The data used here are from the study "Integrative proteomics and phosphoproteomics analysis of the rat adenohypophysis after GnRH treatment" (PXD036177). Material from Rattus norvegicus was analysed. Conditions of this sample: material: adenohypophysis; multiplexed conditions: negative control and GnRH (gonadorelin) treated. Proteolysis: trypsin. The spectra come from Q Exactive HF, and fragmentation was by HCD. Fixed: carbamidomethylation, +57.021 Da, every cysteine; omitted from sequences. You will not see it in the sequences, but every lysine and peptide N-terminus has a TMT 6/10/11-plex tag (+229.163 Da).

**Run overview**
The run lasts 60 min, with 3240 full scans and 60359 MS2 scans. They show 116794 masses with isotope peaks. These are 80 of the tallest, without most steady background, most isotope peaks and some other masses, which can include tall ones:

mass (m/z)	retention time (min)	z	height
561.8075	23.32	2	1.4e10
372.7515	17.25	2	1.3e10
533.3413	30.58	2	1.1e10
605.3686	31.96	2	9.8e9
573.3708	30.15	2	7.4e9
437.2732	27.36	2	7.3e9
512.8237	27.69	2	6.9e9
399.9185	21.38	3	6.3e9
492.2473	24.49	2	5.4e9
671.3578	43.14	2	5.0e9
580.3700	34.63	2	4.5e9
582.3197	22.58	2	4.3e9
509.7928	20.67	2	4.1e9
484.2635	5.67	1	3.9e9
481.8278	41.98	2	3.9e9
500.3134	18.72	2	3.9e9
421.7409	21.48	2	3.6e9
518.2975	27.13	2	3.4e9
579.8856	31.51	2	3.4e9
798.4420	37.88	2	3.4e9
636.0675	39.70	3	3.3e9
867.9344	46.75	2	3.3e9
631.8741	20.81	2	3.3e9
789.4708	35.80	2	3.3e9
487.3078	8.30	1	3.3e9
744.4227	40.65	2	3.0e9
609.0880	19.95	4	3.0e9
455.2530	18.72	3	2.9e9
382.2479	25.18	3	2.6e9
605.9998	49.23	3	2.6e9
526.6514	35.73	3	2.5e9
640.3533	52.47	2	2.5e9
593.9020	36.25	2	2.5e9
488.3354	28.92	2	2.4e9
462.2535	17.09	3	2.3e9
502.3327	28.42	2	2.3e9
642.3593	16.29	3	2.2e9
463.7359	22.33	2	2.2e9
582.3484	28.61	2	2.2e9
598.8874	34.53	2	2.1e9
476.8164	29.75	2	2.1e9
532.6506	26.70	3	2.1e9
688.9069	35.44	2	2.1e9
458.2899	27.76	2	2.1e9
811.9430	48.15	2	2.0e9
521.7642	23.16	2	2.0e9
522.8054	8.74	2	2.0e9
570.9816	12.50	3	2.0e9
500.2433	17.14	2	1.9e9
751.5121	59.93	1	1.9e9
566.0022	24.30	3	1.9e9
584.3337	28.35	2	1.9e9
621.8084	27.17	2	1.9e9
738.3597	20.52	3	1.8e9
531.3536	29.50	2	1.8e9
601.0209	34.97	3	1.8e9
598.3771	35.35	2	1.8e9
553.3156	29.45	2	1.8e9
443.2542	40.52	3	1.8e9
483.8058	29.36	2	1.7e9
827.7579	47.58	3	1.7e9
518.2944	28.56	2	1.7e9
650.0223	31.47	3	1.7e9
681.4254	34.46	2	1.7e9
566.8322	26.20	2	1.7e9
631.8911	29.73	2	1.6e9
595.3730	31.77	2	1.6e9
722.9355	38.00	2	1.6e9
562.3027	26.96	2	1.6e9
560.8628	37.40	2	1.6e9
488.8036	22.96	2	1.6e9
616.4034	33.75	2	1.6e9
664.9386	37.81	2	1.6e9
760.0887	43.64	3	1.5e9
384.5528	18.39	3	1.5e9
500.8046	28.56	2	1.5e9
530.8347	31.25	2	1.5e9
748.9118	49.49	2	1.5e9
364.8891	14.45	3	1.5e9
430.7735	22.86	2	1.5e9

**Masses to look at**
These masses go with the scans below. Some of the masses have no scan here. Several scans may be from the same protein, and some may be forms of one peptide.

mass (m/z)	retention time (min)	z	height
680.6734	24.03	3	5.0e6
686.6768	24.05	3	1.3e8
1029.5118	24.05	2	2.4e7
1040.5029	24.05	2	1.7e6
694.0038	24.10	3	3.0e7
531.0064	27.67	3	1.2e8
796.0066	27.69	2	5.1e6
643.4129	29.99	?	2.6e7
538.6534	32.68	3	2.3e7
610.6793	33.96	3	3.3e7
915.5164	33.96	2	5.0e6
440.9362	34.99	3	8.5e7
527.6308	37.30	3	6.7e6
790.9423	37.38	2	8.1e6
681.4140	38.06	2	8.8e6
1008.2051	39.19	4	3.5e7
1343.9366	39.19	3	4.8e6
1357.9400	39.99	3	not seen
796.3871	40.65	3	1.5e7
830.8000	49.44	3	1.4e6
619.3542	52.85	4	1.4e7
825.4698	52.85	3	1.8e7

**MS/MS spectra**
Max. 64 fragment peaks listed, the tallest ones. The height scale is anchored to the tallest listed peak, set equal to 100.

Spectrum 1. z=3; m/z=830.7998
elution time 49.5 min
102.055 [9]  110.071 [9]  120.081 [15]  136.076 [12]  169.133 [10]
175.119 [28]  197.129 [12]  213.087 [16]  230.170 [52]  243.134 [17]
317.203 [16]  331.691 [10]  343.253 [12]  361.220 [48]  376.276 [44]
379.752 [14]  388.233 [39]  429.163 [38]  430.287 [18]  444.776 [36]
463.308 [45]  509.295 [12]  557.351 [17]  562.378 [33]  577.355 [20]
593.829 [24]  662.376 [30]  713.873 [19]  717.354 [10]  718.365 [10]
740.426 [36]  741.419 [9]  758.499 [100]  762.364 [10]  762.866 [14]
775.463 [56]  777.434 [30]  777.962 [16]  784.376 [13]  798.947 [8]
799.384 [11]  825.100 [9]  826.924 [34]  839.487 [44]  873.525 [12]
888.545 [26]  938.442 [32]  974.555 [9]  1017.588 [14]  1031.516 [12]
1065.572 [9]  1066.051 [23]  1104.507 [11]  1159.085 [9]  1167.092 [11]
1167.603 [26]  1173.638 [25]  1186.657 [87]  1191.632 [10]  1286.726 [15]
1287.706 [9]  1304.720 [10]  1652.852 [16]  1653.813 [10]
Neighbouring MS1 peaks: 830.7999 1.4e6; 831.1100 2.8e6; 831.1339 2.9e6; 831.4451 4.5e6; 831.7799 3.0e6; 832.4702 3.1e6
Proposed peptide: ITM[Oxidation]ALLESSLPDTDPVVSK [0.99]
Assignments:
102.055 [9][imm(E)]  110.071 [9][unknown]  120.081 [15][unknown]  136.076 [12][unknown]  169.133 [10][int PV-CO]
175.119 [28][unknown]  197.129 [12][int PV]  213.087 [16][int PD]  230.170 [52][tag ion]  243.134 [17][int LE]
317.203 [16][unknown]  331.691 [10][unknown]  343.253 [12][b1]  361.220 [48][unknown]  376.276 [44][y1]
379.752 [14][y5++]  388.233 [39][unknown]  429.163 [38][int PDTD]  430.287 [18][unknown]  444.776 [36][unknown]
463.308 [45][y2]  509.295 [12][unknown]  557.351 [17][unknown]  562.378 [33][y3]  577.355 [20][unknown]
593.829 [24][y9++]  662.376 [30][b4]  713.873 [19][unknown]  717.354 [10][unknown]  718.365 [10][unknown]
740.426 [36][unknown]  741.419 [9][unknown]  758.499 [100][y5]  762.364 [10][unknown]  762.866 [14][unknown]
775.463 [56][b5]  777.434 [30][unknown]  777.962 [16][unknown]  784.376 [13][unknown]  798.947 [8][unknown]
799.384 [11][unknown]  825.100 [9][unknown]  826.924 [34][unknown]  839.487 [44][unknown]  873.525 [12][y6]
888.545 [26][b6]  938.442 [32][unknown]  974.555 [9][unknown]  1017.588 [14][b7]  1031.516 [12][unknown]
1065.572 [9][y18-H2O++]  1066.051 [23][y18-NH3++]  1104.507 [11][unknown]  1159.085 [9][unknown]  1167.092 [11][unknown]
1167.603 [26][unknown]  1173.638 [25][b9-H2O]  1186.657 [87][y9]  1191.632 [10][unknown]  1286.726 [15][b10-H2O]
1287.706 [9][unknown]  1304.720 [10][b10]  1652.852 [16][unknown]  1653.813 [10][unknown]

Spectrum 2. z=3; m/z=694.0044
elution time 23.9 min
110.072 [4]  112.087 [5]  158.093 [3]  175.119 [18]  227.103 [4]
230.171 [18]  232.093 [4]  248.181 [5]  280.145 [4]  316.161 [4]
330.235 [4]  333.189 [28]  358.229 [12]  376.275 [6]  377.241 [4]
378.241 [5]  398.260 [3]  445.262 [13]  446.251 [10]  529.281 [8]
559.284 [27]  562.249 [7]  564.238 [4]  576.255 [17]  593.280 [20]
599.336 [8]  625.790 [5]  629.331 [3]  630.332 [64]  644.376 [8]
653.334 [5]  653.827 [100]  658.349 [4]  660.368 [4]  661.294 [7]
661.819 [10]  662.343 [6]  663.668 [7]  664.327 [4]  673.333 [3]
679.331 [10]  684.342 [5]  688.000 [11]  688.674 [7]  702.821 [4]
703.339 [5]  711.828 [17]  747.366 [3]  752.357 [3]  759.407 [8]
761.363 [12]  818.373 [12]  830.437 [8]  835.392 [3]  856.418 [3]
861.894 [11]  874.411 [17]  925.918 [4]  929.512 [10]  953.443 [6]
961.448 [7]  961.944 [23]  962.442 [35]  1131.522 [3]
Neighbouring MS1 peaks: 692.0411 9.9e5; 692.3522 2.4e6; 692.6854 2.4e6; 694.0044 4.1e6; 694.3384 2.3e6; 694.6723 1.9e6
Proposed peptide: QSPGPCGSEVATVPETGR + a sodium ion in place of a proton (+21.982 Da) (site open) [0.90]
Assignments:
110.072 [4][unknown]  112.087 [5][imm(R-NH3)]  158.093 [3][y1-NH3]  175.119 [18][y1]  227.103 [4][unknown]
230.171 [18][tag ion]  232.093 [4][unknown]  248.181 [5][unknown]  280.145 [4][y5++]  316.161 [4][y3-NH3]
330.235 [4][a1]  333.189 [28][y3]  358.229 [12][b1]  376.275 [6][unknown]  377.241 [4][unknown]
378.241 [5][unknown]  398.260 [3][unknown]  445.262 [13][b2]  446.251 [10][unknown]  529.281 [8][unknown]
559.284 [27][y5]  562.249 [7][unknown]  564.238 [4][unknown]  576.255 [17][unknown]  593.280 [20][unknown]
599.336 [8][b4]  625.790 [5][unknown]  629.331 [3][unknown]  630.332 [64][unknown]  644.376 [8][unknown]
653.334 [5][unknown]  653.827 [100][unknown]  658.349 [4][y6]  660.368 [4][unknown]  661.294 [7][unknown]
661.819 [10][unknown]  662.343 [6][unknown]  663.668 [7][unknown]  664.327 [4][unknown]  673.333 [3][unknown]
679.331 [10][unknown]  684.342 [5][unknown]  688.000 [11][p-H2O+++]  688.674 [7][unknown]  702.821 [4][unknown]
703.339 [5][unknown]  711.828 [17][unknown]  747.366 [3][unknown]  752.357 [3][unknown]  759.407 [8][y7]
761.363 [12][unknown]  818.373 [12][y16++]  830.437 [8][y8]  835.392 [3][unknown]  856.418 [3][b6]
861.894 [11][y17++]  874.411 [17][unknown]  925.918 [4][unknown]  929.512 [10][y9]  953.443 [6][unknown]
961.448 [7][unknown]  961.944 [23][unknown]  962.442 [35][unknown]  1131.522 [3][unknown]

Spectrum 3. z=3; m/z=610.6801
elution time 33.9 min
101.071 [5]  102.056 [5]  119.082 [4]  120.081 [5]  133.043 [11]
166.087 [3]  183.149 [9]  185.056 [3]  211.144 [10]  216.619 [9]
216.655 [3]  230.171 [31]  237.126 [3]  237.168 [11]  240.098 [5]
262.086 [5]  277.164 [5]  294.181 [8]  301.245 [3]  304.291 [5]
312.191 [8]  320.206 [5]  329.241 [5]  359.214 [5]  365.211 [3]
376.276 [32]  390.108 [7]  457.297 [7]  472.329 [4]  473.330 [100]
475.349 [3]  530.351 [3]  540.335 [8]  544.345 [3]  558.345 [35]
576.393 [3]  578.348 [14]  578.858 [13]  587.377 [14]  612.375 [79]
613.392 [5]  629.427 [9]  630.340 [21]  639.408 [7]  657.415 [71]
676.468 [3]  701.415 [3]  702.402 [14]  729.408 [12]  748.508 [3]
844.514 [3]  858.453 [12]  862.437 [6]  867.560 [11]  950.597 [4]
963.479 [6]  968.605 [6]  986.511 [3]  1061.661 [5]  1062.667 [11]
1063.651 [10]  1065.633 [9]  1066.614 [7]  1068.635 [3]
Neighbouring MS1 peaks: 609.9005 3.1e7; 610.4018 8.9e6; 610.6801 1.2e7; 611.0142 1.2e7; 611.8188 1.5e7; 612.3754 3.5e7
Proposed peptide: VQTVPLTCN[Deamidated]NPK [0.95]
Assignments:
101.071 [5][imm(Q)]  102.056 [5][unknown]  119.082 [4][unknown]  120.081 [5][unknown]  133.043 [11][imm(C(cam))]
166.087 [3][unknown]  183.149 [9][int PL-CO]  185.056 [3][unknown]  211.144 [10][int PL]  216.619 [9][unknown]
216.655 [3][unknown]  230.171 [31][tag ion]  237.126 [3][unknown]  237.168 [11][y2++]  240.098 [5][unknown]
262.086 [5][int TC]  277.164 [5][unknown]  294.181 [8][int PLT-H2O]  301.245 [3][a1]  304.291 [5][unknown]
312.191 [8][int PLT]  320.206 [5][unknown]  329.241 [5][b1]  359.214 [5][unknown]  365.211 [3][unknown]
376.276 [32][y1]  390.108 [7][int CN[Deamidated]N]  457.297 [7][b2]  472.329 [4][unknown]  473.330 [100][y2]
475.349 [3][unknown]  530.351 [3][a3]  540.335 [8][b3-H2O]  544.345 [3][unknown]  558.345 [35][b3]
576.393 [3][unknown]  578.348 [14][unknown]  578.858 [13][unknown]  587.377 [14][y3]  612.375 [79][unknown]
613.392 [5][unknown]  629.427 [9][unknown]  630.340 [21][unknown]  639.408 [7][b4-H2O]  657.415 [71][b4]
676.468 [3][unknown]  701.415 [3][unknown]  702.402 [14][y4]  729.408 [12][unknown]  748.508 [3][unknown]
844.514 [3][unknown]  858.453 [12][unknown]  862.437 [6][y5]  867.560 [11][b6]  950.597 [4][b7-H2O]
963.479 [6][y6]  968.605 [6][b7]  986.511 [3][unknown]  1061.661 [5][unknown]  1062.667 [11][unknown]
1063.651 [10][unknown]  1065.633 [9][unknown]  1066.614 [7][unknown]  1068.635 [3][unknown]

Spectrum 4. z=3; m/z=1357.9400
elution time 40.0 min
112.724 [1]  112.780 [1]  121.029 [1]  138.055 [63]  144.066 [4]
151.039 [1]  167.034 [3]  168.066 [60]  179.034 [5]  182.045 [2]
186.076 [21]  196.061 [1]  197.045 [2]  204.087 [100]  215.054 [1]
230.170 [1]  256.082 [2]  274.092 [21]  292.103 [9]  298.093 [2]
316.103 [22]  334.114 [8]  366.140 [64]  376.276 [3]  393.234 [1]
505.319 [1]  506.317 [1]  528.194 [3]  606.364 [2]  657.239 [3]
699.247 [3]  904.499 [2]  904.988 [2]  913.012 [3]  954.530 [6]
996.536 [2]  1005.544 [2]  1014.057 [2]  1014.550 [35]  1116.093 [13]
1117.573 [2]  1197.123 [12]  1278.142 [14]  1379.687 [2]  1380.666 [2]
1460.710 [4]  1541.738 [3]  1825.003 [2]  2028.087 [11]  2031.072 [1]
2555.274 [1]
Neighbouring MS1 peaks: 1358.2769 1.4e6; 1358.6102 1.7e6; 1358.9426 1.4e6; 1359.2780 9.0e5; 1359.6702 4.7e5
Proposed peptide: YLN[Glycan:HexNAc5Hex4NeuAc2]ETQQLTEK selected as M+1 [0.90]
Assignments:
112.724 [1][unknown]  112.780 [1][unknown]  121.029 [1][unknown]  138.055 [63][oxonium HexNAc fragment]  144.066 [4][oxonium HexNAc fragment]
151.039 [1][unknown]  167.034 [3][unknown]  168.066 [60][oxonium HexNAc-2H2O]  179.034 [5][unknown]  182.045 [2][unknown]
186.076 [21][oxonium HexNAc-H2O]  196.061 [1][unknown]  197.045 [2][unknown]  204.087 [100][oxonium HexNAc]  215.054 [1][unknown]
230.170 [1][tag ion]  256.082 [2][unknown]  274.092 [21][oxonium NeuAc-H2O]  292.103 [9][oxonium NeuAc]  298.093 [2][unknown]
316.103 [22][unknown]  334.114 [8][unknown]  366.140 [64][oxonium HexHexNAc]  376.276 [3][y1]  393.234 [1][b1]
505.319 [1][y2]  506.317 [1][b2]  528.194 [3][oxonium Hex2HexNAc]  606.364 [2][y3]  657.239 [3][oxonium HexHexNAcNeuAc]
699.247 [3][unknown]  904.499 [2][unknown]  904.988 [2][unknown]  913.012 [3][Y0++]  954.530 [6][unknown]
996.536 [2][unknown]  1005.544 [2][unknown]  1014.057 [2][unknown]  1014.550 [35][Y1++]  1116.093 [13][Y2++]
1117.573 [2][unknown]  1197.123 [12][Y3++]  1278.142 [14][Y4++]  1379.687 [2][unknown]  1380.666 [2][unknown]
1460.710 [4][unknown]  1541.738 [3][unknown]  1825.003 [2][Y0]  2028.087 [11][Y1]  2031.072 [1][unknown]
2555.274 [1][Y4]

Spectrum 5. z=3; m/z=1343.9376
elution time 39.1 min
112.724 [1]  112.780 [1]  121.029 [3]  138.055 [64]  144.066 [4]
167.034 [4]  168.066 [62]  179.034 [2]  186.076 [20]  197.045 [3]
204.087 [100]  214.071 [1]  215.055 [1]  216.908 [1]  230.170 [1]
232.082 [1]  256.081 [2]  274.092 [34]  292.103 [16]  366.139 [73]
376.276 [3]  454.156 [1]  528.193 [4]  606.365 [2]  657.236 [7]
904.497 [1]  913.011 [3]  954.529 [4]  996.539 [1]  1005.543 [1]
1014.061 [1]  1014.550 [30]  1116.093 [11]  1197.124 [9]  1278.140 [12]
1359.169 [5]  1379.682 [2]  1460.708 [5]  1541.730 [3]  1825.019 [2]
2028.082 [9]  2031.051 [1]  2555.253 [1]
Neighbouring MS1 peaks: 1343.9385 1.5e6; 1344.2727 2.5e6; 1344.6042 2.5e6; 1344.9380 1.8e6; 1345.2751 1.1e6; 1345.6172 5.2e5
Proposed peptide: YLN[Glycan:HexNAc4Hex5NeuAc2]ETQQLTEK [0.90]
Assignments:
112.724 [1][unknown]  112.780 [1][unknown]  121.029 [3][unknown]  138.055 [64][oxonium HexNAc fragment]  144.066 [4][oxonium HexNAc fragment]
167.034 [4][unknown]  168.066 [62][oxonium HexNAc-2H2O]  179.034 [2][unknown]  186.076 [20][oxonium HexNAc-H2O]  197.045 [3][unknown]
204.087 [100][oxonium HexNAc]  214.071 [1][unknown]  215.055 [1][unknown]  216.908 [1][unknown]  230.170 [1][tag ion]
232.082 [1][unknown]  256.081 [2][unknown]  274.092 [34][oxonium NeuAc-H2O]  292.103 [16][oxonium NeuAc]  366.139 [73][oxonium HexHexNAc]
376.276 [3][y1]  454.156 [1][unknown]  528.193 [4][oxonium Hex2HexNAc]  606.365 [2][y3]  657.236 [7][oxonium HexHexNAcNeuAc]
904.497 [1][unknown]  913.011 [3][Y0++]  954.529 [4][unknown]  996.539 [1][unknown]  1005.543 [1][unknown]
1014.061 [1][unknown]  1014.550 [30][Y1++]  1116.093 [11][Y2++]  1197.124 [9][Y3++]  1278.140 [12][Y4++]
1359.169 [5][Y5++]  1379.682 [2][unknown]  1460.708 [5][unknown]  1541.730 [3][unknown]  1825.019 [2][Y0]
2028.082 [9][Y1]  2031.051 [1][unknown]  2555.253 [1][Y4]

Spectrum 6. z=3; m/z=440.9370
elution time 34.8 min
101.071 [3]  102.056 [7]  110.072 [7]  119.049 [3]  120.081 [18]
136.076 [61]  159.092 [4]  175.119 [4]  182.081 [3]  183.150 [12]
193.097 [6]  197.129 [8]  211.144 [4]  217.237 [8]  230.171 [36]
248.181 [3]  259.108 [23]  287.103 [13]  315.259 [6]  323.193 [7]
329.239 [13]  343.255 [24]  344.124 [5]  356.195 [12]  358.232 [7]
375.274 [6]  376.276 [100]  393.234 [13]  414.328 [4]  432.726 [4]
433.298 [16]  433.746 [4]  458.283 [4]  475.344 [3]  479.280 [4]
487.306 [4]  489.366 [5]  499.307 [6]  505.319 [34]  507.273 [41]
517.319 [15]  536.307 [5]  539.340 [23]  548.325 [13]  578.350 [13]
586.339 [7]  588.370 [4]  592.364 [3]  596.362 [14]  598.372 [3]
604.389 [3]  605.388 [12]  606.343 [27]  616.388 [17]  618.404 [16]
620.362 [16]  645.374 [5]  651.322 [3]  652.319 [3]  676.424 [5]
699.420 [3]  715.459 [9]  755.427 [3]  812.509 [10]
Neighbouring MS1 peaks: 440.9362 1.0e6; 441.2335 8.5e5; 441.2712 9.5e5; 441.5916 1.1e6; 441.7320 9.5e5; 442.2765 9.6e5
Proposed peptide: YNVPLEK [0.98]
Assignments:
101.071 [3][unknown]  102.056 [7][imm(E)]  110.072 [7][unknown]  119.049 [3][unknown]  120.081 [18][unknown]
136.076 [61][imm(Y)]  159.092 [4][unknown]  175.119 [4][unknown]  182.081 [3][unknown]  183.150 [12][int PL-CO]
193.097 [6][unknown]  197.129 [8][int VP]  211.144 [4][int PL]  217.237 [8][unknown]  230.171 [36][tag ion]
248.181 [3][unknown]  259.108 [23][unknown]  287.103 [13][unknown]  315.259 [6][unknown]  323.193 [7][unknown]
329.239 [13][unknown]  343.255 [24][unknown]  344.124 [5][unknown]  356.195 [12][unknown]  358.232 [7][y4++]
375.274 [6][unknown]  376.276 [100][y1]  393.234 [13][b1]  414.328 [4][unknown]  432.726 [4][unknown]
433.298 [16][unknown]  433.746 [4][unknown]  458.283 [4][unknown]  475.344 [3][unknown]  479.280 [4][a2]
487.306 [4][y2-H2O]  489.366 [5][unknown]  499.307 [6][unknown]  505.319 [34][y2]  507.273 [41][b2]
517.319 [15][unknown]  536.307 [5][unknown]  539.340 [23][unknown]  548.325 [13][unknown]  578.350 [13][a3]
586.339 [7][unknown]  588.370 [4][unknown]  592.364 [3][unknown]  596.362 [14][unknown]  598.372 [3][unknown]
604.389 [3][unknown]  605.388 [12][unknown]  606.343 [27][b3]  616.388 [17][unknown]  618.404 [16][y3]
620.362 [16][unknown]  645.374 [5][unknown]  651.322 [3][unknown]  652.319 [3][unknown]  676.424 [5][unknown]
699.420 [3][unknown]  715.459 [9][y4]  755.427 [3][unknown]  812.509 [10][unknown]

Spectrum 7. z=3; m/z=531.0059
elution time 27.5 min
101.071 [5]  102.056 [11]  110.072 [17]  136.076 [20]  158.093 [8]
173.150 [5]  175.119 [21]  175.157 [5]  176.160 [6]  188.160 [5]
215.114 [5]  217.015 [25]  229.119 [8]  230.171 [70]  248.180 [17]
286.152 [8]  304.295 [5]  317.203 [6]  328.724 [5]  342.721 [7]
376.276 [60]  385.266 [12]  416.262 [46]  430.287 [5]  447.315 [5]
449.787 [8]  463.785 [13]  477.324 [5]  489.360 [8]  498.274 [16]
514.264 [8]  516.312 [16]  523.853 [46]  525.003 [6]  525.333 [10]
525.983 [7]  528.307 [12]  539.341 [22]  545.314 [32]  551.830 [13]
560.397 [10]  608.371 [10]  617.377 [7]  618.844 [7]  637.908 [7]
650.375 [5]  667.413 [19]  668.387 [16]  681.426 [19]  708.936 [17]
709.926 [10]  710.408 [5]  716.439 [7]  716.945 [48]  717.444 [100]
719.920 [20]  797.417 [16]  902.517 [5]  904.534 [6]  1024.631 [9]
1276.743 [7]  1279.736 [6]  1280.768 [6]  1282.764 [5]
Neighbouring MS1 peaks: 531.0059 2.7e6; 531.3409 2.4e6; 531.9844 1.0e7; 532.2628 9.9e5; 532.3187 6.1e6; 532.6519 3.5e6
Proposed peptide: SLDKEAIK [0.99]
Assignments:
101.071 [5][unknown]  102.056 [11][imm(E)]  110.072 [17][unknown]  136.076 [20][unknown]  158.093 [8][unknown]
173.150 [5][unknown]  175.119 [21][unknown]  175.157 [5][unknown]  176.160 [6][unknown]  188.160 [5][unknown]
215.114 [5][unknown]  217.015 [25][unknown]  229.119 [8][unknown]  230.171 [70][tag ion]  248.180 [17][unknown]
286.152 [8][unknown]  304.295 [5][unknown]  317.203 [6][b1]  328.724 [5][unknown]  342.721 [7][unknown]
376.276 [60][y1]  385.266 [12][unknown]  416.262 [46][unknown]  430.287 [5][b2]  447.315 [5][unknown]
449.787 [8][unknown]  463.785 [13][unknown]  477.324 [5][unknown]  489.360 [8][y2]  498.274 [16][unknown]
514.264 [8][unknown]  516.312 [16][b5++]  523.853 [46][y5++]  525.003 [6][p-H2O+++]  525.333 [10][p-NH3+++]
525.983 [7][unknown]  528.307 [12][unknown]  539.341 [22][unknown]  545.314 [32][b3]  551.830 [13][b6++]
560.397 [10][y3]  608.371 [10][b7++]  617.377 [7][unknown]  618.844 [7][unknown]  637.908 [7][y7++]
650.375 [5][unknown]  667.413 [19][unknown]  668.387 [16][unknown]  681.426 [19][unknown]  708.936 [17][unknown]
709.926 [10][unknown]  710.408 [5][unknown]  716.439 [7][unknown]  716.945 [48][unknown]  717.444 [100][unknown]
719.920 [20][unknown]  797.417 [16][unknown]  902.517 [5][unknown]  904.534 [6][unknown]  1024.631 [9][unknown]
1276.743 [7][unknown]  1279.736 [6][unknown]  1280.768 [6][unknown]  1282.764 [5][unknown]

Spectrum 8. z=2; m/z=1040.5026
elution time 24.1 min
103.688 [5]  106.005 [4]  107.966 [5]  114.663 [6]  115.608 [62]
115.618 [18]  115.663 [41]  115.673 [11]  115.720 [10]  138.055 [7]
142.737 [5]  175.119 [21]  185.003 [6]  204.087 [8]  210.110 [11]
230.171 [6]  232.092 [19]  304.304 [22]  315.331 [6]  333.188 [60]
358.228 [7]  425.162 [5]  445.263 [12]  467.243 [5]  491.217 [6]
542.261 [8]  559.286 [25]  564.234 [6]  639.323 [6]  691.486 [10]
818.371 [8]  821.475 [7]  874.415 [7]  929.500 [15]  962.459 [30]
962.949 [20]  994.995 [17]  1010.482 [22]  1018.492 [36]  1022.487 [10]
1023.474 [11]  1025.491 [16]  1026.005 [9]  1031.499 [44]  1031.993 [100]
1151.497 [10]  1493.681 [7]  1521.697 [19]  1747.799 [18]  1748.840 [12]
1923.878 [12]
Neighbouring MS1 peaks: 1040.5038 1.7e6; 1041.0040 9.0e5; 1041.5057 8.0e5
Proposed peptide: QSPGPCGSEVATVPETGR with a sodium ion in place of a proton (+21.982 Da) (unlocalised) [0.40]
Assignments:
103.688 [5][unknown]  106.005 [4][unknown]  107.966 [5][unknown]  114.663 [6][unknown]  115.608 [62][unknown]
115.618 [18][unknown]  115.663 [41][unknown]  115.673 [11][unknown]  115.720 [10][unknown]  138.055 [7][unknown]
142.737 [5][unknown]  175.119 [21][y1]  185.003 [6][unknown]  204.087 [8][unknown]  210.110 [11][unknown]
230.171 [6][tag ion]  232.092 [19][unknown]  304.304 [22][unknown]  315.331 [6][unknown]  333.188 [60][y3]
358.228 [7][b1]  425.162 [5][unknown]  445.263 [12][b2]  467.243 [5][unknown]  491.217 [6][unknown]
542.261 [8][y5-NH3]  559.286 [25][y5]  564.234 [6][unknown]  639.323 [6][unknown]  691.486 [10][unknown]
818.371 [8][y16++]  821.475 [7][unknown]  874.415 [7][unknown]  929.500 [15][y9]  962.459 [30][unknown]
962.949 [20][unknown]  994.995 [17][unknown]  1010.482 [22][unknown]  1018.492 [36][unknown]  1022.487 [10][unknown]
1023.474 [11][unknown]  1025.491 [16][unknown]  1026.005 [9][unknown]  1031.499 [44][p-H2O++]  1031.993 [100][p-NH3++]
1151.497 [10][b9]  1493.681 [7][unknown]  1521.697 [19][b13]  1747.799 [18][b15]  1748.840 [12][unknown]
1923.878 [12][unknown]

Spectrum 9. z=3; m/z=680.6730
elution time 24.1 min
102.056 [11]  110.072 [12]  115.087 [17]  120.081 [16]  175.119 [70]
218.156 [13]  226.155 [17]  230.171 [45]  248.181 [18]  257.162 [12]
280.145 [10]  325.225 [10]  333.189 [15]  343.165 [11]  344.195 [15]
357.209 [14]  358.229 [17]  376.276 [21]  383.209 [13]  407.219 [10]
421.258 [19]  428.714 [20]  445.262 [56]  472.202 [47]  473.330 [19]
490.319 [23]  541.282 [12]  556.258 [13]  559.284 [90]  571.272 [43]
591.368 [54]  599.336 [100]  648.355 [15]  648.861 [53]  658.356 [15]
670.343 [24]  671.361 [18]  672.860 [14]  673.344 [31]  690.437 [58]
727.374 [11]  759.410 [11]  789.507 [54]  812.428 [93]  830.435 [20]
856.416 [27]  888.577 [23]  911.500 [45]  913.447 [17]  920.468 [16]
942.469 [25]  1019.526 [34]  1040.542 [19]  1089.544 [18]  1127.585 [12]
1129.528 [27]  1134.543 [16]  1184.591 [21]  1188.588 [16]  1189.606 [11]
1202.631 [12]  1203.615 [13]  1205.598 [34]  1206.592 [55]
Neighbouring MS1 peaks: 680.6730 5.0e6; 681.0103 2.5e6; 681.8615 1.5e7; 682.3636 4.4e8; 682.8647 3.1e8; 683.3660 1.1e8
Proposed peptide: unidentified

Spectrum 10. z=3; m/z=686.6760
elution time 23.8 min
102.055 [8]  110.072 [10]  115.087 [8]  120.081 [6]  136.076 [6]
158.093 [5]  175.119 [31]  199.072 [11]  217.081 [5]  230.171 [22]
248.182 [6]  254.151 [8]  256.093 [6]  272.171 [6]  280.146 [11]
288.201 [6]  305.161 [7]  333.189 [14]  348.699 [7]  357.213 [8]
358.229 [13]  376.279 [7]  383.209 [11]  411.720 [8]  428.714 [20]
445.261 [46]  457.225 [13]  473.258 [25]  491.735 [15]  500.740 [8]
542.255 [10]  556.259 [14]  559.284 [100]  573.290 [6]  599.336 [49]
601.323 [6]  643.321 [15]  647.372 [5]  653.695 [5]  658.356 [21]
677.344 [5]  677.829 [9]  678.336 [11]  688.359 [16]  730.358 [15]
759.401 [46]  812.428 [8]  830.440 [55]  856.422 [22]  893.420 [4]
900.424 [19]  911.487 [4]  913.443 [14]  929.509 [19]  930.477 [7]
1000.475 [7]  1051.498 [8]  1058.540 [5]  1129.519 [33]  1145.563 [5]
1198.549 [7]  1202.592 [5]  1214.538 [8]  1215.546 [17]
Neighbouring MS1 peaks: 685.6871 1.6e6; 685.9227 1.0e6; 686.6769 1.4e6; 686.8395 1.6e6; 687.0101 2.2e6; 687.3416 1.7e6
Compared with scan 2, the neutral mass is about 21.99 Da lighter. Shared peaks include scan 2's y1, y3, y5, y5++, y6, y7, y8 and y9.
Proposed peptide: QSPGPCGSEVATVPETGR [0.99]
Assignments:
102.055 [8][imm(E)]  110.072 [10][unknown]  115.087 [8][unknown]  120.081 [6][unknown]  136.076 [6][unknown]
158.093 [5][y1-NH3]  175.119 [31][y1]  199.072 [11][int SE-H2O]  217.081 [5][int SE]  230.171 [22][tag ion]
248.182 [6][unknown]  254.151 [8][unknown]  256.093 [6][unknown]  272.171 [6][unknown]  280.146 [11][y5++]
288.201 [6][unknown]  305.161 [7][unknown]  333.189 [14][y3]  348.699 [7][unknown]  357.213 [8][unknown]
358.229 [13][b1]  376.279 [7][unknown]  383.209 [11][unknown]  411.720 [8][unknown]  428.714 [20][unknown]
445.261 [46][b2]  457.225 [13][unknown]  473.258 [25][unknown]  491.735 [15][unknown]  500.740 [8][unknown]
542.255 [10][y5-NH3]  556.259 [14][unknown]  559.284 [100][y5]  573.290 [6][y11++]  599.336 [49][b4]
601.323 [6][unknown]  643.321 [15][unknown]  647.372 [5][unknown]  653.695 [5][unknown]  658.356 [21][y6]
677.344 [5][unknown]  677.829 [9][unknown]  678.336 [11][unknown]  688.359 [16][unknown]  730.358 [15][unknown]
759.401 [46][y7]  812.428 [8][y8-H2O]  830.440 [55][y8]  856.422 [22][b6]  893.420 [4][unknown]
900.424 [19][unknown]  911.487 [4][y9-H2O]  913.443 [14][b7]  929.509 [19][y9]  930.477 [7][unknown]
1000.475 [7][b8]  1051.498 [8][unknown]  1058.540 [5][y10]  1129.519 [33][b9]  1145.563 [5][unknown]
1198.549 [7][unknown]  1202.592 [5][y12]  1214.538 [8][unknown]  1215.546 [17][unknown]
Likely interfering peptide: GADQEYSAFR [z=2] - b3 = 473.258; y5 = 643.321; b5 = 730.358; b6 = 893.420; y7 = 900.424; b8 = 1051.498

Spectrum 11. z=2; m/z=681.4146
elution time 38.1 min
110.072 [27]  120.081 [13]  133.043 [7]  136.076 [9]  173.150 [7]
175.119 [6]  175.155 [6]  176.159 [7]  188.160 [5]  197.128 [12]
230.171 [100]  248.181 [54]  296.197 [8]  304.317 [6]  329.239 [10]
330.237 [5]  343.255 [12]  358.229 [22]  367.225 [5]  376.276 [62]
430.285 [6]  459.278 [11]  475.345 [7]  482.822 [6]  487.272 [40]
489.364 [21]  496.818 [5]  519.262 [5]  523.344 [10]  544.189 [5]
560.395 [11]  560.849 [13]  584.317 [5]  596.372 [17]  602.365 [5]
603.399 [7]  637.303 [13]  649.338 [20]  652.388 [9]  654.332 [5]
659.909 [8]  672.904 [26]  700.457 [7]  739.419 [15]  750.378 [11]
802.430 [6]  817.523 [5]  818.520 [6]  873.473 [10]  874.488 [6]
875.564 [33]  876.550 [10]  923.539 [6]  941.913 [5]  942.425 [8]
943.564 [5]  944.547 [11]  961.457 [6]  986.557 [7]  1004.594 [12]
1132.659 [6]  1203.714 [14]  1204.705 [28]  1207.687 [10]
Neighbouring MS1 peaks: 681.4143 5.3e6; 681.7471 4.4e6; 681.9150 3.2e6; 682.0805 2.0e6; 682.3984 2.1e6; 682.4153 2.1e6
Proposed peptide: QQ[Deamidated]PAFALK [0.99]
Assignments:
110.072 [27][unknown]  120.081 [13][imm(F)]  133.043 [7][unknown]  136.076 [9][unknown]  173.150 [7][unknown]
175.119 [6][unknown]  175.155 [6][unknown]  176.159 [7][unknown]  188.160 [5][unknown]  197.128 [12][unknown]
230.171 [100][tag ion]  248.181 [54][unknown]  296.197 [8][unknown]  304.317 [6][unknown]  329.239 [10][unknown]
330.237 [5][a1]  343.255 [12][unknown]  358.229 [22][b1]  367.225 [5][unknown]  376.276 [62][y1]
430.285 [6][unknown]  459.278 [11][a2]  475.345 [7][unknown]  482.822 [6][unknown]  487.272 [40][b2]
489.364 [21][y2]  496.818 [5][unknown]  519.262 [5][unknown]  523.344 [10][unknown]  544.189 [5][unknown]
560.395 [11][y3]  560.849 [13][unknown]  584.317 [5][b3]  596.372 [17][unknown]  602.365 [5][unknown]
603.399 [7][unknown]  637.303 [13][unknown]  649.338 [20][unknown]  652.388 [9][unknown]  654.332 [5][unknown]
659.909 [8][unknown]  672.904 [26][p-NH3++]  700.457 [7][unknown]  739.419 [15][unknown]  750.378 [11][unknown]
802.430 [6][b5]  817.523 [5][unknown]  818.520 [6][unknown]  873.473 [10][b6]  874.488 [6][unknown]
875.564 [33][y6]  876.550 [10][unknown]  923.539 [6][unknown]  941.913 [5][unknown]  942.425 [8][unknown]
943.564 [5][unknown]  944.547 [11][unknown]  961.457 [6][unknown]  986.557 [7][b7]  1004.594 [12][y7]
1132.659 [6][unknown]  1203.714 [14][unknown]  1204.705 [28][unknown]  1207.687 [10][unknown]

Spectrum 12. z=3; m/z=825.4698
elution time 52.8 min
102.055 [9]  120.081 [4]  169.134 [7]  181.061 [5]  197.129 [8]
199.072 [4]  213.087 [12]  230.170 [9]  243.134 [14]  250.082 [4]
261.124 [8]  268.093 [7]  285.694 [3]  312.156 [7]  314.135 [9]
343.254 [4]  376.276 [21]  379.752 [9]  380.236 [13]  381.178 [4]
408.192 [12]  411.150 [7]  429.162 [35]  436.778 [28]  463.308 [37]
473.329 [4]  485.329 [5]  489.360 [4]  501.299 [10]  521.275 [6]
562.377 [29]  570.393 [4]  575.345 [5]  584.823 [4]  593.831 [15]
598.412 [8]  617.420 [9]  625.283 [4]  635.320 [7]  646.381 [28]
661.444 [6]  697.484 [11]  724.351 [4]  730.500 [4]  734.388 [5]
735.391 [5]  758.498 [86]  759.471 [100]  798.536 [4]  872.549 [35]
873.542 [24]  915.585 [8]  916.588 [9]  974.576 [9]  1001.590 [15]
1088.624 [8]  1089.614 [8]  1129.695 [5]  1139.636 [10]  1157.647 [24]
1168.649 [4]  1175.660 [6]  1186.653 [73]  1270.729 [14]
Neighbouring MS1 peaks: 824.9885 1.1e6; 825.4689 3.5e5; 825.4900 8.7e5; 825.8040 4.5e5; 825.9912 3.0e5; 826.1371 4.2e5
Relative to scan 1, the neutral mass is about 15.99 Da lighter. Recurring here: scan 1's b1, y1, y2, y3, y5, y5++, y9 and y9++. Moved by the same mass: scan 1's b4 to 646.381, b5 to 759.471, b6 to 872.549, b7 to 1001.590.
Proposed peptide: ITMALLESSLPDTDPVVSK [0.99]
Assignments:
102.055 [9][imm(E)]  120.081 [4][unknown]  169.134 [7][int PV-CO]  181.061 [5][unknown]  197.129 [8][int PV]
199.072 [4][unknown]  213.087 [12][int PD]  230.170 [9][tag ion]  243.134 [14][int LE]  250.082 [4][unknown]
261.124 [8][unknown]  268.093 [7][unknown]  285.694 [3][unknown]  312.156 [7][int DPV]  314.135 [9][int PDT]
343.254 [4][b1]  376.276 [21][y1]  379.752 [9][y5++]  380.236 [13][unknown]  381.178 [4][unknown]
408.192 [12][unknown]  411.150 [7][unknown]  429.162 [35][int PDTD]  436.778 [28][unknown]  463.308 [37][y2]
473.329 [4][unknown]  485.329 [5][unknown]  489.360 [4][unknown]  501.299 [10][unknown]  521.275 [6][unknown]
562.377 [29][y3]  570.393 [4][unknown]  575.345 [5][b3]  584.823 [4][y9-H2O++]  593.831 [15][y9++]
598.412 [8][unknown]  617.420 [9][unknown]  625.283 [4][int PDTDPV]  635.320 [7][unknown]  646.381 [28][b4]
661.444 [6][y4]  697.484 [11][unknown]  724.351 [4][unknown]  730.500 [4][unknown]  734.388 [5][unknown]
735.391 [5][unknown]  758.498 [86][y5]  759.471 [100][b5]  798.536 [4][unknown]  872.549 [35][b6]
873.542 [24][unknown]  915.585 [8][unknown]  916.588 [9][unknown]  974.576 [9][y7]  1001.590 [15][b7]
1088.624 [8][b8]  1089.614 [8][unknown]  1129.695 [5][unknown]  1139.636 [10][unknown]  1157.647 [24][b9-H2O]
1168.649 [4][y9-H2O]  1175.660 [6][b9]  1186.653 [73][y9]  1270.729 [14][b10-H2O]

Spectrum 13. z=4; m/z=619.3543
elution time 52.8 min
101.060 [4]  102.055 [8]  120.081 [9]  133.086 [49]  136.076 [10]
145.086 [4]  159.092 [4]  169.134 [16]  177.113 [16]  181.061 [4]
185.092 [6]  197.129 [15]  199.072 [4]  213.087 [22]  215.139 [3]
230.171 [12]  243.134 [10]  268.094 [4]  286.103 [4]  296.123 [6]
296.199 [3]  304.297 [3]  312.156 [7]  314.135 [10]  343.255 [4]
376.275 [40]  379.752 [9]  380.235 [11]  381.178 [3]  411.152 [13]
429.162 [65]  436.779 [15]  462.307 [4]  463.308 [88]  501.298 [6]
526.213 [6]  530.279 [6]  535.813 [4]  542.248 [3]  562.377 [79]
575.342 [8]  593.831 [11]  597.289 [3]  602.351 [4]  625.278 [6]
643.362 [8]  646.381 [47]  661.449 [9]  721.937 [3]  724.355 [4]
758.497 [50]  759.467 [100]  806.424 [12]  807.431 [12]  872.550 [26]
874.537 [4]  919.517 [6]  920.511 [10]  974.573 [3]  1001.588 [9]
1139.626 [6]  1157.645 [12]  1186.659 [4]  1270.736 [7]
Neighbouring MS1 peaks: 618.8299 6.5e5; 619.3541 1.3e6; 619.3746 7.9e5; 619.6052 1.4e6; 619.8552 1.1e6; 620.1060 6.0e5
Same neutral mass as scan 12, at another charge and at about the same time. Shared peaks include scan 12's y2, y3, y4, y5, y5++, y7, y9 and y9++.
Proposed peptide: ITMALLESSLPDTDPVVSK [0.99]
Assignments:
101.060 [4][unknown]  102.055 [8][imm(E)]  120.081 [9][unknown]  133.086 [49][unknown]  136.076 [10][unknown]
145.086 [4][unknown]  159.092 [4][unknown]  169.134 [16][int PV-CO]  177.113 [16][unknown]  181.061 [4][unknown]
185.092 [6][int PD-CO]  197.129 [15][int PV]  199.072 [4][unknown]  213.087 [22][int PD]  215.139 [3][int LE-CO]
230.171 [12][tag ion]  243.134 [10][int LE]  268.094 [4][unknown]  286.103 [4][unknown]  296.123 [6][int PDT-H2O]
296.199 [3][int PVV]  304.297 [3][unknown]  312.156 [7][int DPV]  314.135 [10][int PDT]  343.255 [4][b1]
376.275 [40][y1]  379.752 [9][y5++]  380.235 [11][unknown]  381.178 [3][unknown]  411.152 [13][unknown]
429.162 [65][int PDTD]  436.779 [15][unknown]  462.307 [4][unknown]  463.308 [88][y2]  501.298 [6][unknown]
526.213 [6][int PDTDP]  530.279 [6][unknown]  535.813 [4][unknown]  542.248 [3][unknown]  562.377 [79][y3]
575.342 [8][b3]  593.831 [11][y9++]  597.289 [3][unknown]  602.351 [4][unknown]  625.278 [6][unknown]
643.362 [8][unknown]  646.381 [47][b4]  661.449 [9][y4]  721.937 [3][unknown]  724.355 [4][unknown]
758.497 [50][y5]  759.467 [100][b5]  806.424 [12][unknown]  807.431 [12][unknown]  872.550 [26][b6]
874.537 [4][unknown]  919.517 [6][unknown]  920.511 [10][unknown]  974.573 [3][y7]  1001.588 [9][b7]
1139.626 [6][unknown]  1157.645 [12][b9-H2O]  1186.659 [4][y9]  1270.736 [7][b10-H2O]

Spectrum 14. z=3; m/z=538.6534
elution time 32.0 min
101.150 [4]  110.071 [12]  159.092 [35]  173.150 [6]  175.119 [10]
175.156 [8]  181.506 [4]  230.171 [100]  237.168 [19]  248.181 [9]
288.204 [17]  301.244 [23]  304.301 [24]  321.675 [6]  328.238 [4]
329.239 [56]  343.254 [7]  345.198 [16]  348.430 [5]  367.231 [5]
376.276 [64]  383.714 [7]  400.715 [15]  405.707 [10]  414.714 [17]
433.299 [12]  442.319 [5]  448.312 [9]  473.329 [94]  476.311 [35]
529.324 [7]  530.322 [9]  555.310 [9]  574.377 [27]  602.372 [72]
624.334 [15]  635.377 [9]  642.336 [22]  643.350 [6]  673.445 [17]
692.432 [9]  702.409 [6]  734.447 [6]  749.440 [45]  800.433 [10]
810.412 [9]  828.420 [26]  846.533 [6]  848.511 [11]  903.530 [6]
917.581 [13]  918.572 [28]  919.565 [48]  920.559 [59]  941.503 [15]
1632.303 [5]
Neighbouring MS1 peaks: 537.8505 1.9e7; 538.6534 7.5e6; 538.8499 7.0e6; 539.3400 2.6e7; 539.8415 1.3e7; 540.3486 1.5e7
Proposed peptide: HTSSWLVTPK [0.99]
Assignments:
101.150 [4][unknown]  110.071 [12][imm(H)]  159.092 [35][imm(W)]  173.150 [6][unknown]  175.119 [10][unknown]
175.156 [8][unknown]  181.506 [4][unknown]  230.171 [100][tag ion]  237.168 [19][y2++]  248.181 [9][unknown]
288.204 [17][unknown]  301.244 [23][unknown]  304.301 [24][unknown]  321.675 [6][b4++]  328.238 [4][unknown]
329.239 [56][unknown]  343.254 [7][unknown]  345.198 [16][unknown]  348.430 [5][unknown]  367.231 [5][b1]
376.276 [64][y1]  383.714 [7][unknown]  400.715 [15][unknown]  405.707 [10][b5-H2O++]  414.714 [17][b5++]
433.299 [12][unknown]  442.319 [5][unknown]  448.312 [9][unknown]  473.329 [94][y2]  476.311 [35][unknown]
529.324 [7][unknown]  530.322 [9][y7++]  555.310 [9][b3]  574.377 [27][y3]  602.372 [72][unknown]
624.334 [15][b4-H2O]  635.377 [9][unknown]  642.336 [22][b4]  643.350 [6][unknown]  673.445 [17][y4]
692.432 [9][unknown]  702.409 [6][unknown]  734.447 [6][unknown]  749.440 [45][unknown]  800.433 [10][unknown]
810.412 [9][b5-H2O]  828.420 [26][b5]  846.533 [6][unknown]  848.511 [11][unknown]  903.530 [6][unknown]
917.581 [13][unknown]  918.572 [28][unknown]  919.565 [48][unknown]  920.559 [59][unknown]  941.503 [15][b6]
1632.303 [5][unknown]

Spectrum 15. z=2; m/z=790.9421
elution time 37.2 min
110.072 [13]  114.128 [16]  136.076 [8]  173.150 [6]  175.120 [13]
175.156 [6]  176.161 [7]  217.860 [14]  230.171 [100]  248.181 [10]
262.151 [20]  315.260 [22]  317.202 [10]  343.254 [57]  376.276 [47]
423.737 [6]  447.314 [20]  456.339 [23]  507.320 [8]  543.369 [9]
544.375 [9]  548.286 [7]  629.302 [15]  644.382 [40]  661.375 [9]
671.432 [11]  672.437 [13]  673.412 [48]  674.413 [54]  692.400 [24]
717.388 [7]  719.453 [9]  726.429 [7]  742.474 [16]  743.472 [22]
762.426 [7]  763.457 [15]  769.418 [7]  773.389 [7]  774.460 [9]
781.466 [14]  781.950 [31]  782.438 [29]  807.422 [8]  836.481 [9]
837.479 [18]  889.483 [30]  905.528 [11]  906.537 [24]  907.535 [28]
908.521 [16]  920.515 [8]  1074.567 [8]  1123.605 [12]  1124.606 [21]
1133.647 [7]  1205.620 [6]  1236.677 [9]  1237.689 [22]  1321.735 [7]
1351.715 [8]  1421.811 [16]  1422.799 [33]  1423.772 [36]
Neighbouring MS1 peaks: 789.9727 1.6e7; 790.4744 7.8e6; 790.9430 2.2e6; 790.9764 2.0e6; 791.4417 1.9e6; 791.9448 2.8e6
Proposed peptide: SSGSLLN[Deamidated]NAMK [0.99]
Assignments:
110.072 [13][unknown]  114.128 [16][unknown]  136.076 [8][unknown]  173.150 [6][unknown]  175.120 [13][unknown]
175.156 [6][unknown]  176.161 [7][unknown]  217.860 [14][unknown]  230.171 [100][tag ion]  248.181 [10][unknown]
262.151 [20][unknown]  315.260 [22][unknown]  317.202 [10][b1]  343.254 [57][unknown]  376.276 [47][y1]
423.737 [6][unknown]  447.314 [20][unknown]  456.339 [23][unknown]  507.320 [8][y2]  543.369 [9][unknown]
544.375 [9][unknown]  548.286 [7][b4]  629.302 [15][unknown]  644.382 [40][unknown]  661.375 [9][b5]
671.432 [11][unknown]  672.437 [13][unknown]  673.412 [48][unknown]  674.413 [54][unknown]  692.400 [24][y4]
717.388 [7][unknown]  719.453 [9][unknown]  726.429 [7][unknown]  742.474 [16][unknown]  743.472 [22][unknown]
762.426 [7][unknown]  763.457 [15][unknown]  769.418 [7][unknown]  773.389 [7][unknown]  774.460 [9][b6]
781.466 [14][unknown]  781.950 [31][p-H2O++]  782.438 [29][p-NH3++]  807.422 [8][y5]  836.481 [9][unknown]
837.479 [18][unknown]  889.483 [30][b7]  905.528 [11][unknown]  906.537 [24][unknown]  907.535 [28][unknown]
908.521 [16][unknown]  920.515 [8][y6]  1074.567 [8][b9]  1123.605 [12][unknown]  1124.606 [21][unknown]
1133.647 [7][unknown]  1205.620 [6][b10]  1236.677 [9][unknown]  1237.689 [22][unknown]  1321.735 [7][unknown]
1351.715 [8][unknown]  1421.811 [16][unknown]  1422.799 [33][unknown]  1423.772 [36][unknown]

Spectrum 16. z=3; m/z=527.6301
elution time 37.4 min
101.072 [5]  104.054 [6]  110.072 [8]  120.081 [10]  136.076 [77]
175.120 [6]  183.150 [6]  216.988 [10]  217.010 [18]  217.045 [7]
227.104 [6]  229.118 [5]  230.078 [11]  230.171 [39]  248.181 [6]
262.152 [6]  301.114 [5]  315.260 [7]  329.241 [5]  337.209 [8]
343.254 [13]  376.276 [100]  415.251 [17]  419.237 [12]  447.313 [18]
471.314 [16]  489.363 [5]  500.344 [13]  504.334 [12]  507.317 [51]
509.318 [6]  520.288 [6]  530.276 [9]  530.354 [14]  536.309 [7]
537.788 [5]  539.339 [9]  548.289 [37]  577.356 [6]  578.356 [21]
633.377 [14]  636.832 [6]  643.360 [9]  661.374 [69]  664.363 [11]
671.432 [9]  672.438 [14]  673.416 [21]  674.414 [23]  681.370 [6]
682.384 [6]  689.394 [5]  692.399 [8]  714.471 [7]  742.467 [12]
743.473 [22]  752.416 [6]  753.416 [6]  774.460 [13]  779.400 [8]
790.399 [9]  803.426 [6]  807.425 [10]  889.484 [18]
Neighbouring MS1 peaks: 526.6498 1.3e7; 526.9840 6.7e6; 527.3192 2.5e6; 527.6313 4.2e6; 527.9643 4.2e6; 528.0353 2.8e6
The same neutral mass as scan 15, at another charge and at about the same time. Shared peaks include scan 15's b4, b5, b6, b7, y1, y2, y4 and y5.
Proposed peptide: SSGSLLN[Deamidated]NAMK [0.98]
Assignments:
101.072 [5][unknown]  104.054 [6][imm(M)]  110.072 [8][unknown]  120.081 [10][unknown]  136.076 [77][unknown]
175.120 [6][unknown]  183.150 [6][unknown]  216.988 [10][unknown]  217.010 [18][unknown]  217.045 [7][unknown]
227.104 [6][unknown]  229.118 [5][unknown]  230.078 [11][unknown]  230.171 [39][tag ion]  248.181 [6][unknown]
262.152 [6][unknown]  301.114 [5][int N[Deamidated]NA]  315.260 [7][unknown]  329.241 [5][unknown]  337.209 [8][unknown]
343.254 [13][unknown]  376.276 [100][y1]  415.251 [17][unknown]  419.237 [12][unknown]  447.313 [18][unknown]
471.314 [16][unknown]  489.363 [5][unknown]  500.344 [13][unknown]  504.334 [12][unknown]  507.317 [51][y2]
509.318 [6][unknown]  520.288 [6][unknown]  530.276 [9][b4-H2O]  530.354 [14][unknown]  536.309 [7][unknown]
537.788 [5][unknown]  539.339 [9][unknown]  548.289 [37][b4]  577.356 [6][unknown]  578.356 [21][y3]
633.377 [14][a5]  636.832 [6][unknown]  643.360 [9][b5-H2O]  661.374 [69][b5]  664.363 [11][unknown]
671.432 [9][unknown]  672.438 [14][unknown]  673.416 [21][unknown]  674.414 [23][unknown]  681.370 [6][unknown]
682.384 [6][unknown]  689.394 [5][unknown]  692.399 [8][y4]  714.471 [7][unknown]  742.467 [12][unknown]
743.473 [22][unknown]  752.416 [6][unknown]  753.416 [6][unknown]  774.460 [13][b6]  779.400 [8][unknown]
790.399 [9][y5-NH3]  803.426 [6][unknown]  807.425 [10][y5]  889.484 [18][b7]

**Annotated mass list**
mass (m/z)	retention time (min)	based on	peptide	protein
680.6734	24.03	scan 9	unknown	-
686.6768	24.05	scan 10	QSPGPCGSEVATVPETGR	A1i3
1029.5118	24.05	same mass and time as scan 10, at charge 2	QSPGPCGSEVATVPETGR	A1i3
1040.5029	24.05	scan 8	QSPGPCGSEVATVPETGR + a sodium ion in place of a proton (+21.982 Da) (site open) (only a guess)	A1i3, if the peptide is right
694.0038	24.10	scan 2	QSPGPCGSEVATVPETGR and a sodium ion in place of a proton (+21.982 Da), position not fixed by the fragments	A1i3
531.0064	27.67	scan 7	SLDKEAIK	A1i3 (or a close relative)
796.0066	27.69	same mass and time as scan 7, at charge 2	SLDKEAIK	A1i3 (or a close relative)
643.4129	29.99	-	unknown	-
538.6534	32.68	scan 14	HTSSWLVTPK	A1i3 (or a close relative)
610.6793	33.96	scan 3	VQTVPLTCN[Deamidated]NPK	A1i3 (or a close relative)
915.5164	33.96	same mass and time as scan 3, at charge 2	VQTVPLTCN[Deamidated]NPK	A1i3 (or a close relative)
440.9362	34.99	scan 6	YNVPLEK	A1i3
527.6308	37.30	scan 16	SSGSLLN[Deamidated]NAMK	A1i3 (or a close relative)
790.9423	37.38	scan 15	SSGSLLN[Deamidated]NAMK	A1i3 (or a close relative)
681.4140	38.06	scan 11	QQ[Deamidated]PAFALK	A1i3 (or a close relative)
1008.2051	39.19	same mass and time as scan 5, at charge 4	YLN[Glycan:HexNAc4Hex5NeuAc2]ETQQLTEK	A1i3 (or a close relative)
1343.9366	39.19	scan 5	YLN[Glycan:HexNAc4Hex5NeuAc2]ETQQLTEK	A1i3 (or a close relative)
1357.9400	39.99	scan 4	YLN[Glycan:HexNAc5Hex4NeuAc2]ETQQLTEK selected as M+1	A1i3 (or a close relative)
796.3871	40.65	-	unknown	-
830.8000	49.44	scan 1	ITM[Oxidation]ALLESSLPDTDPVVSK	A1i3 (or a close relative)
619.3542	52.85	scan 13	ITMALLESSLPDTDPVVSK	A1i3 (or a close relative)
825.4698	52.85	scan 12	ITMALLESSLPDTDPVVSK	A1i3 (or a close relative)

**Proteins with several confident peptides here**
- Scans 1, 2, 3, 4, 5, 6, 7, 10, 11, 12, 13, 14, 15 and 16: 9 peptides of Alpha-1-inhibitor 3 (A1i3, P14046). These scans cover residues 857-866, 881-898, 992-1002, 1085-1095, 1108-1126, 1172-1179 and 1333-1359 of its 1477 residues. 7 of the peptides could also come from a close relative. Scan 8 may belong here too.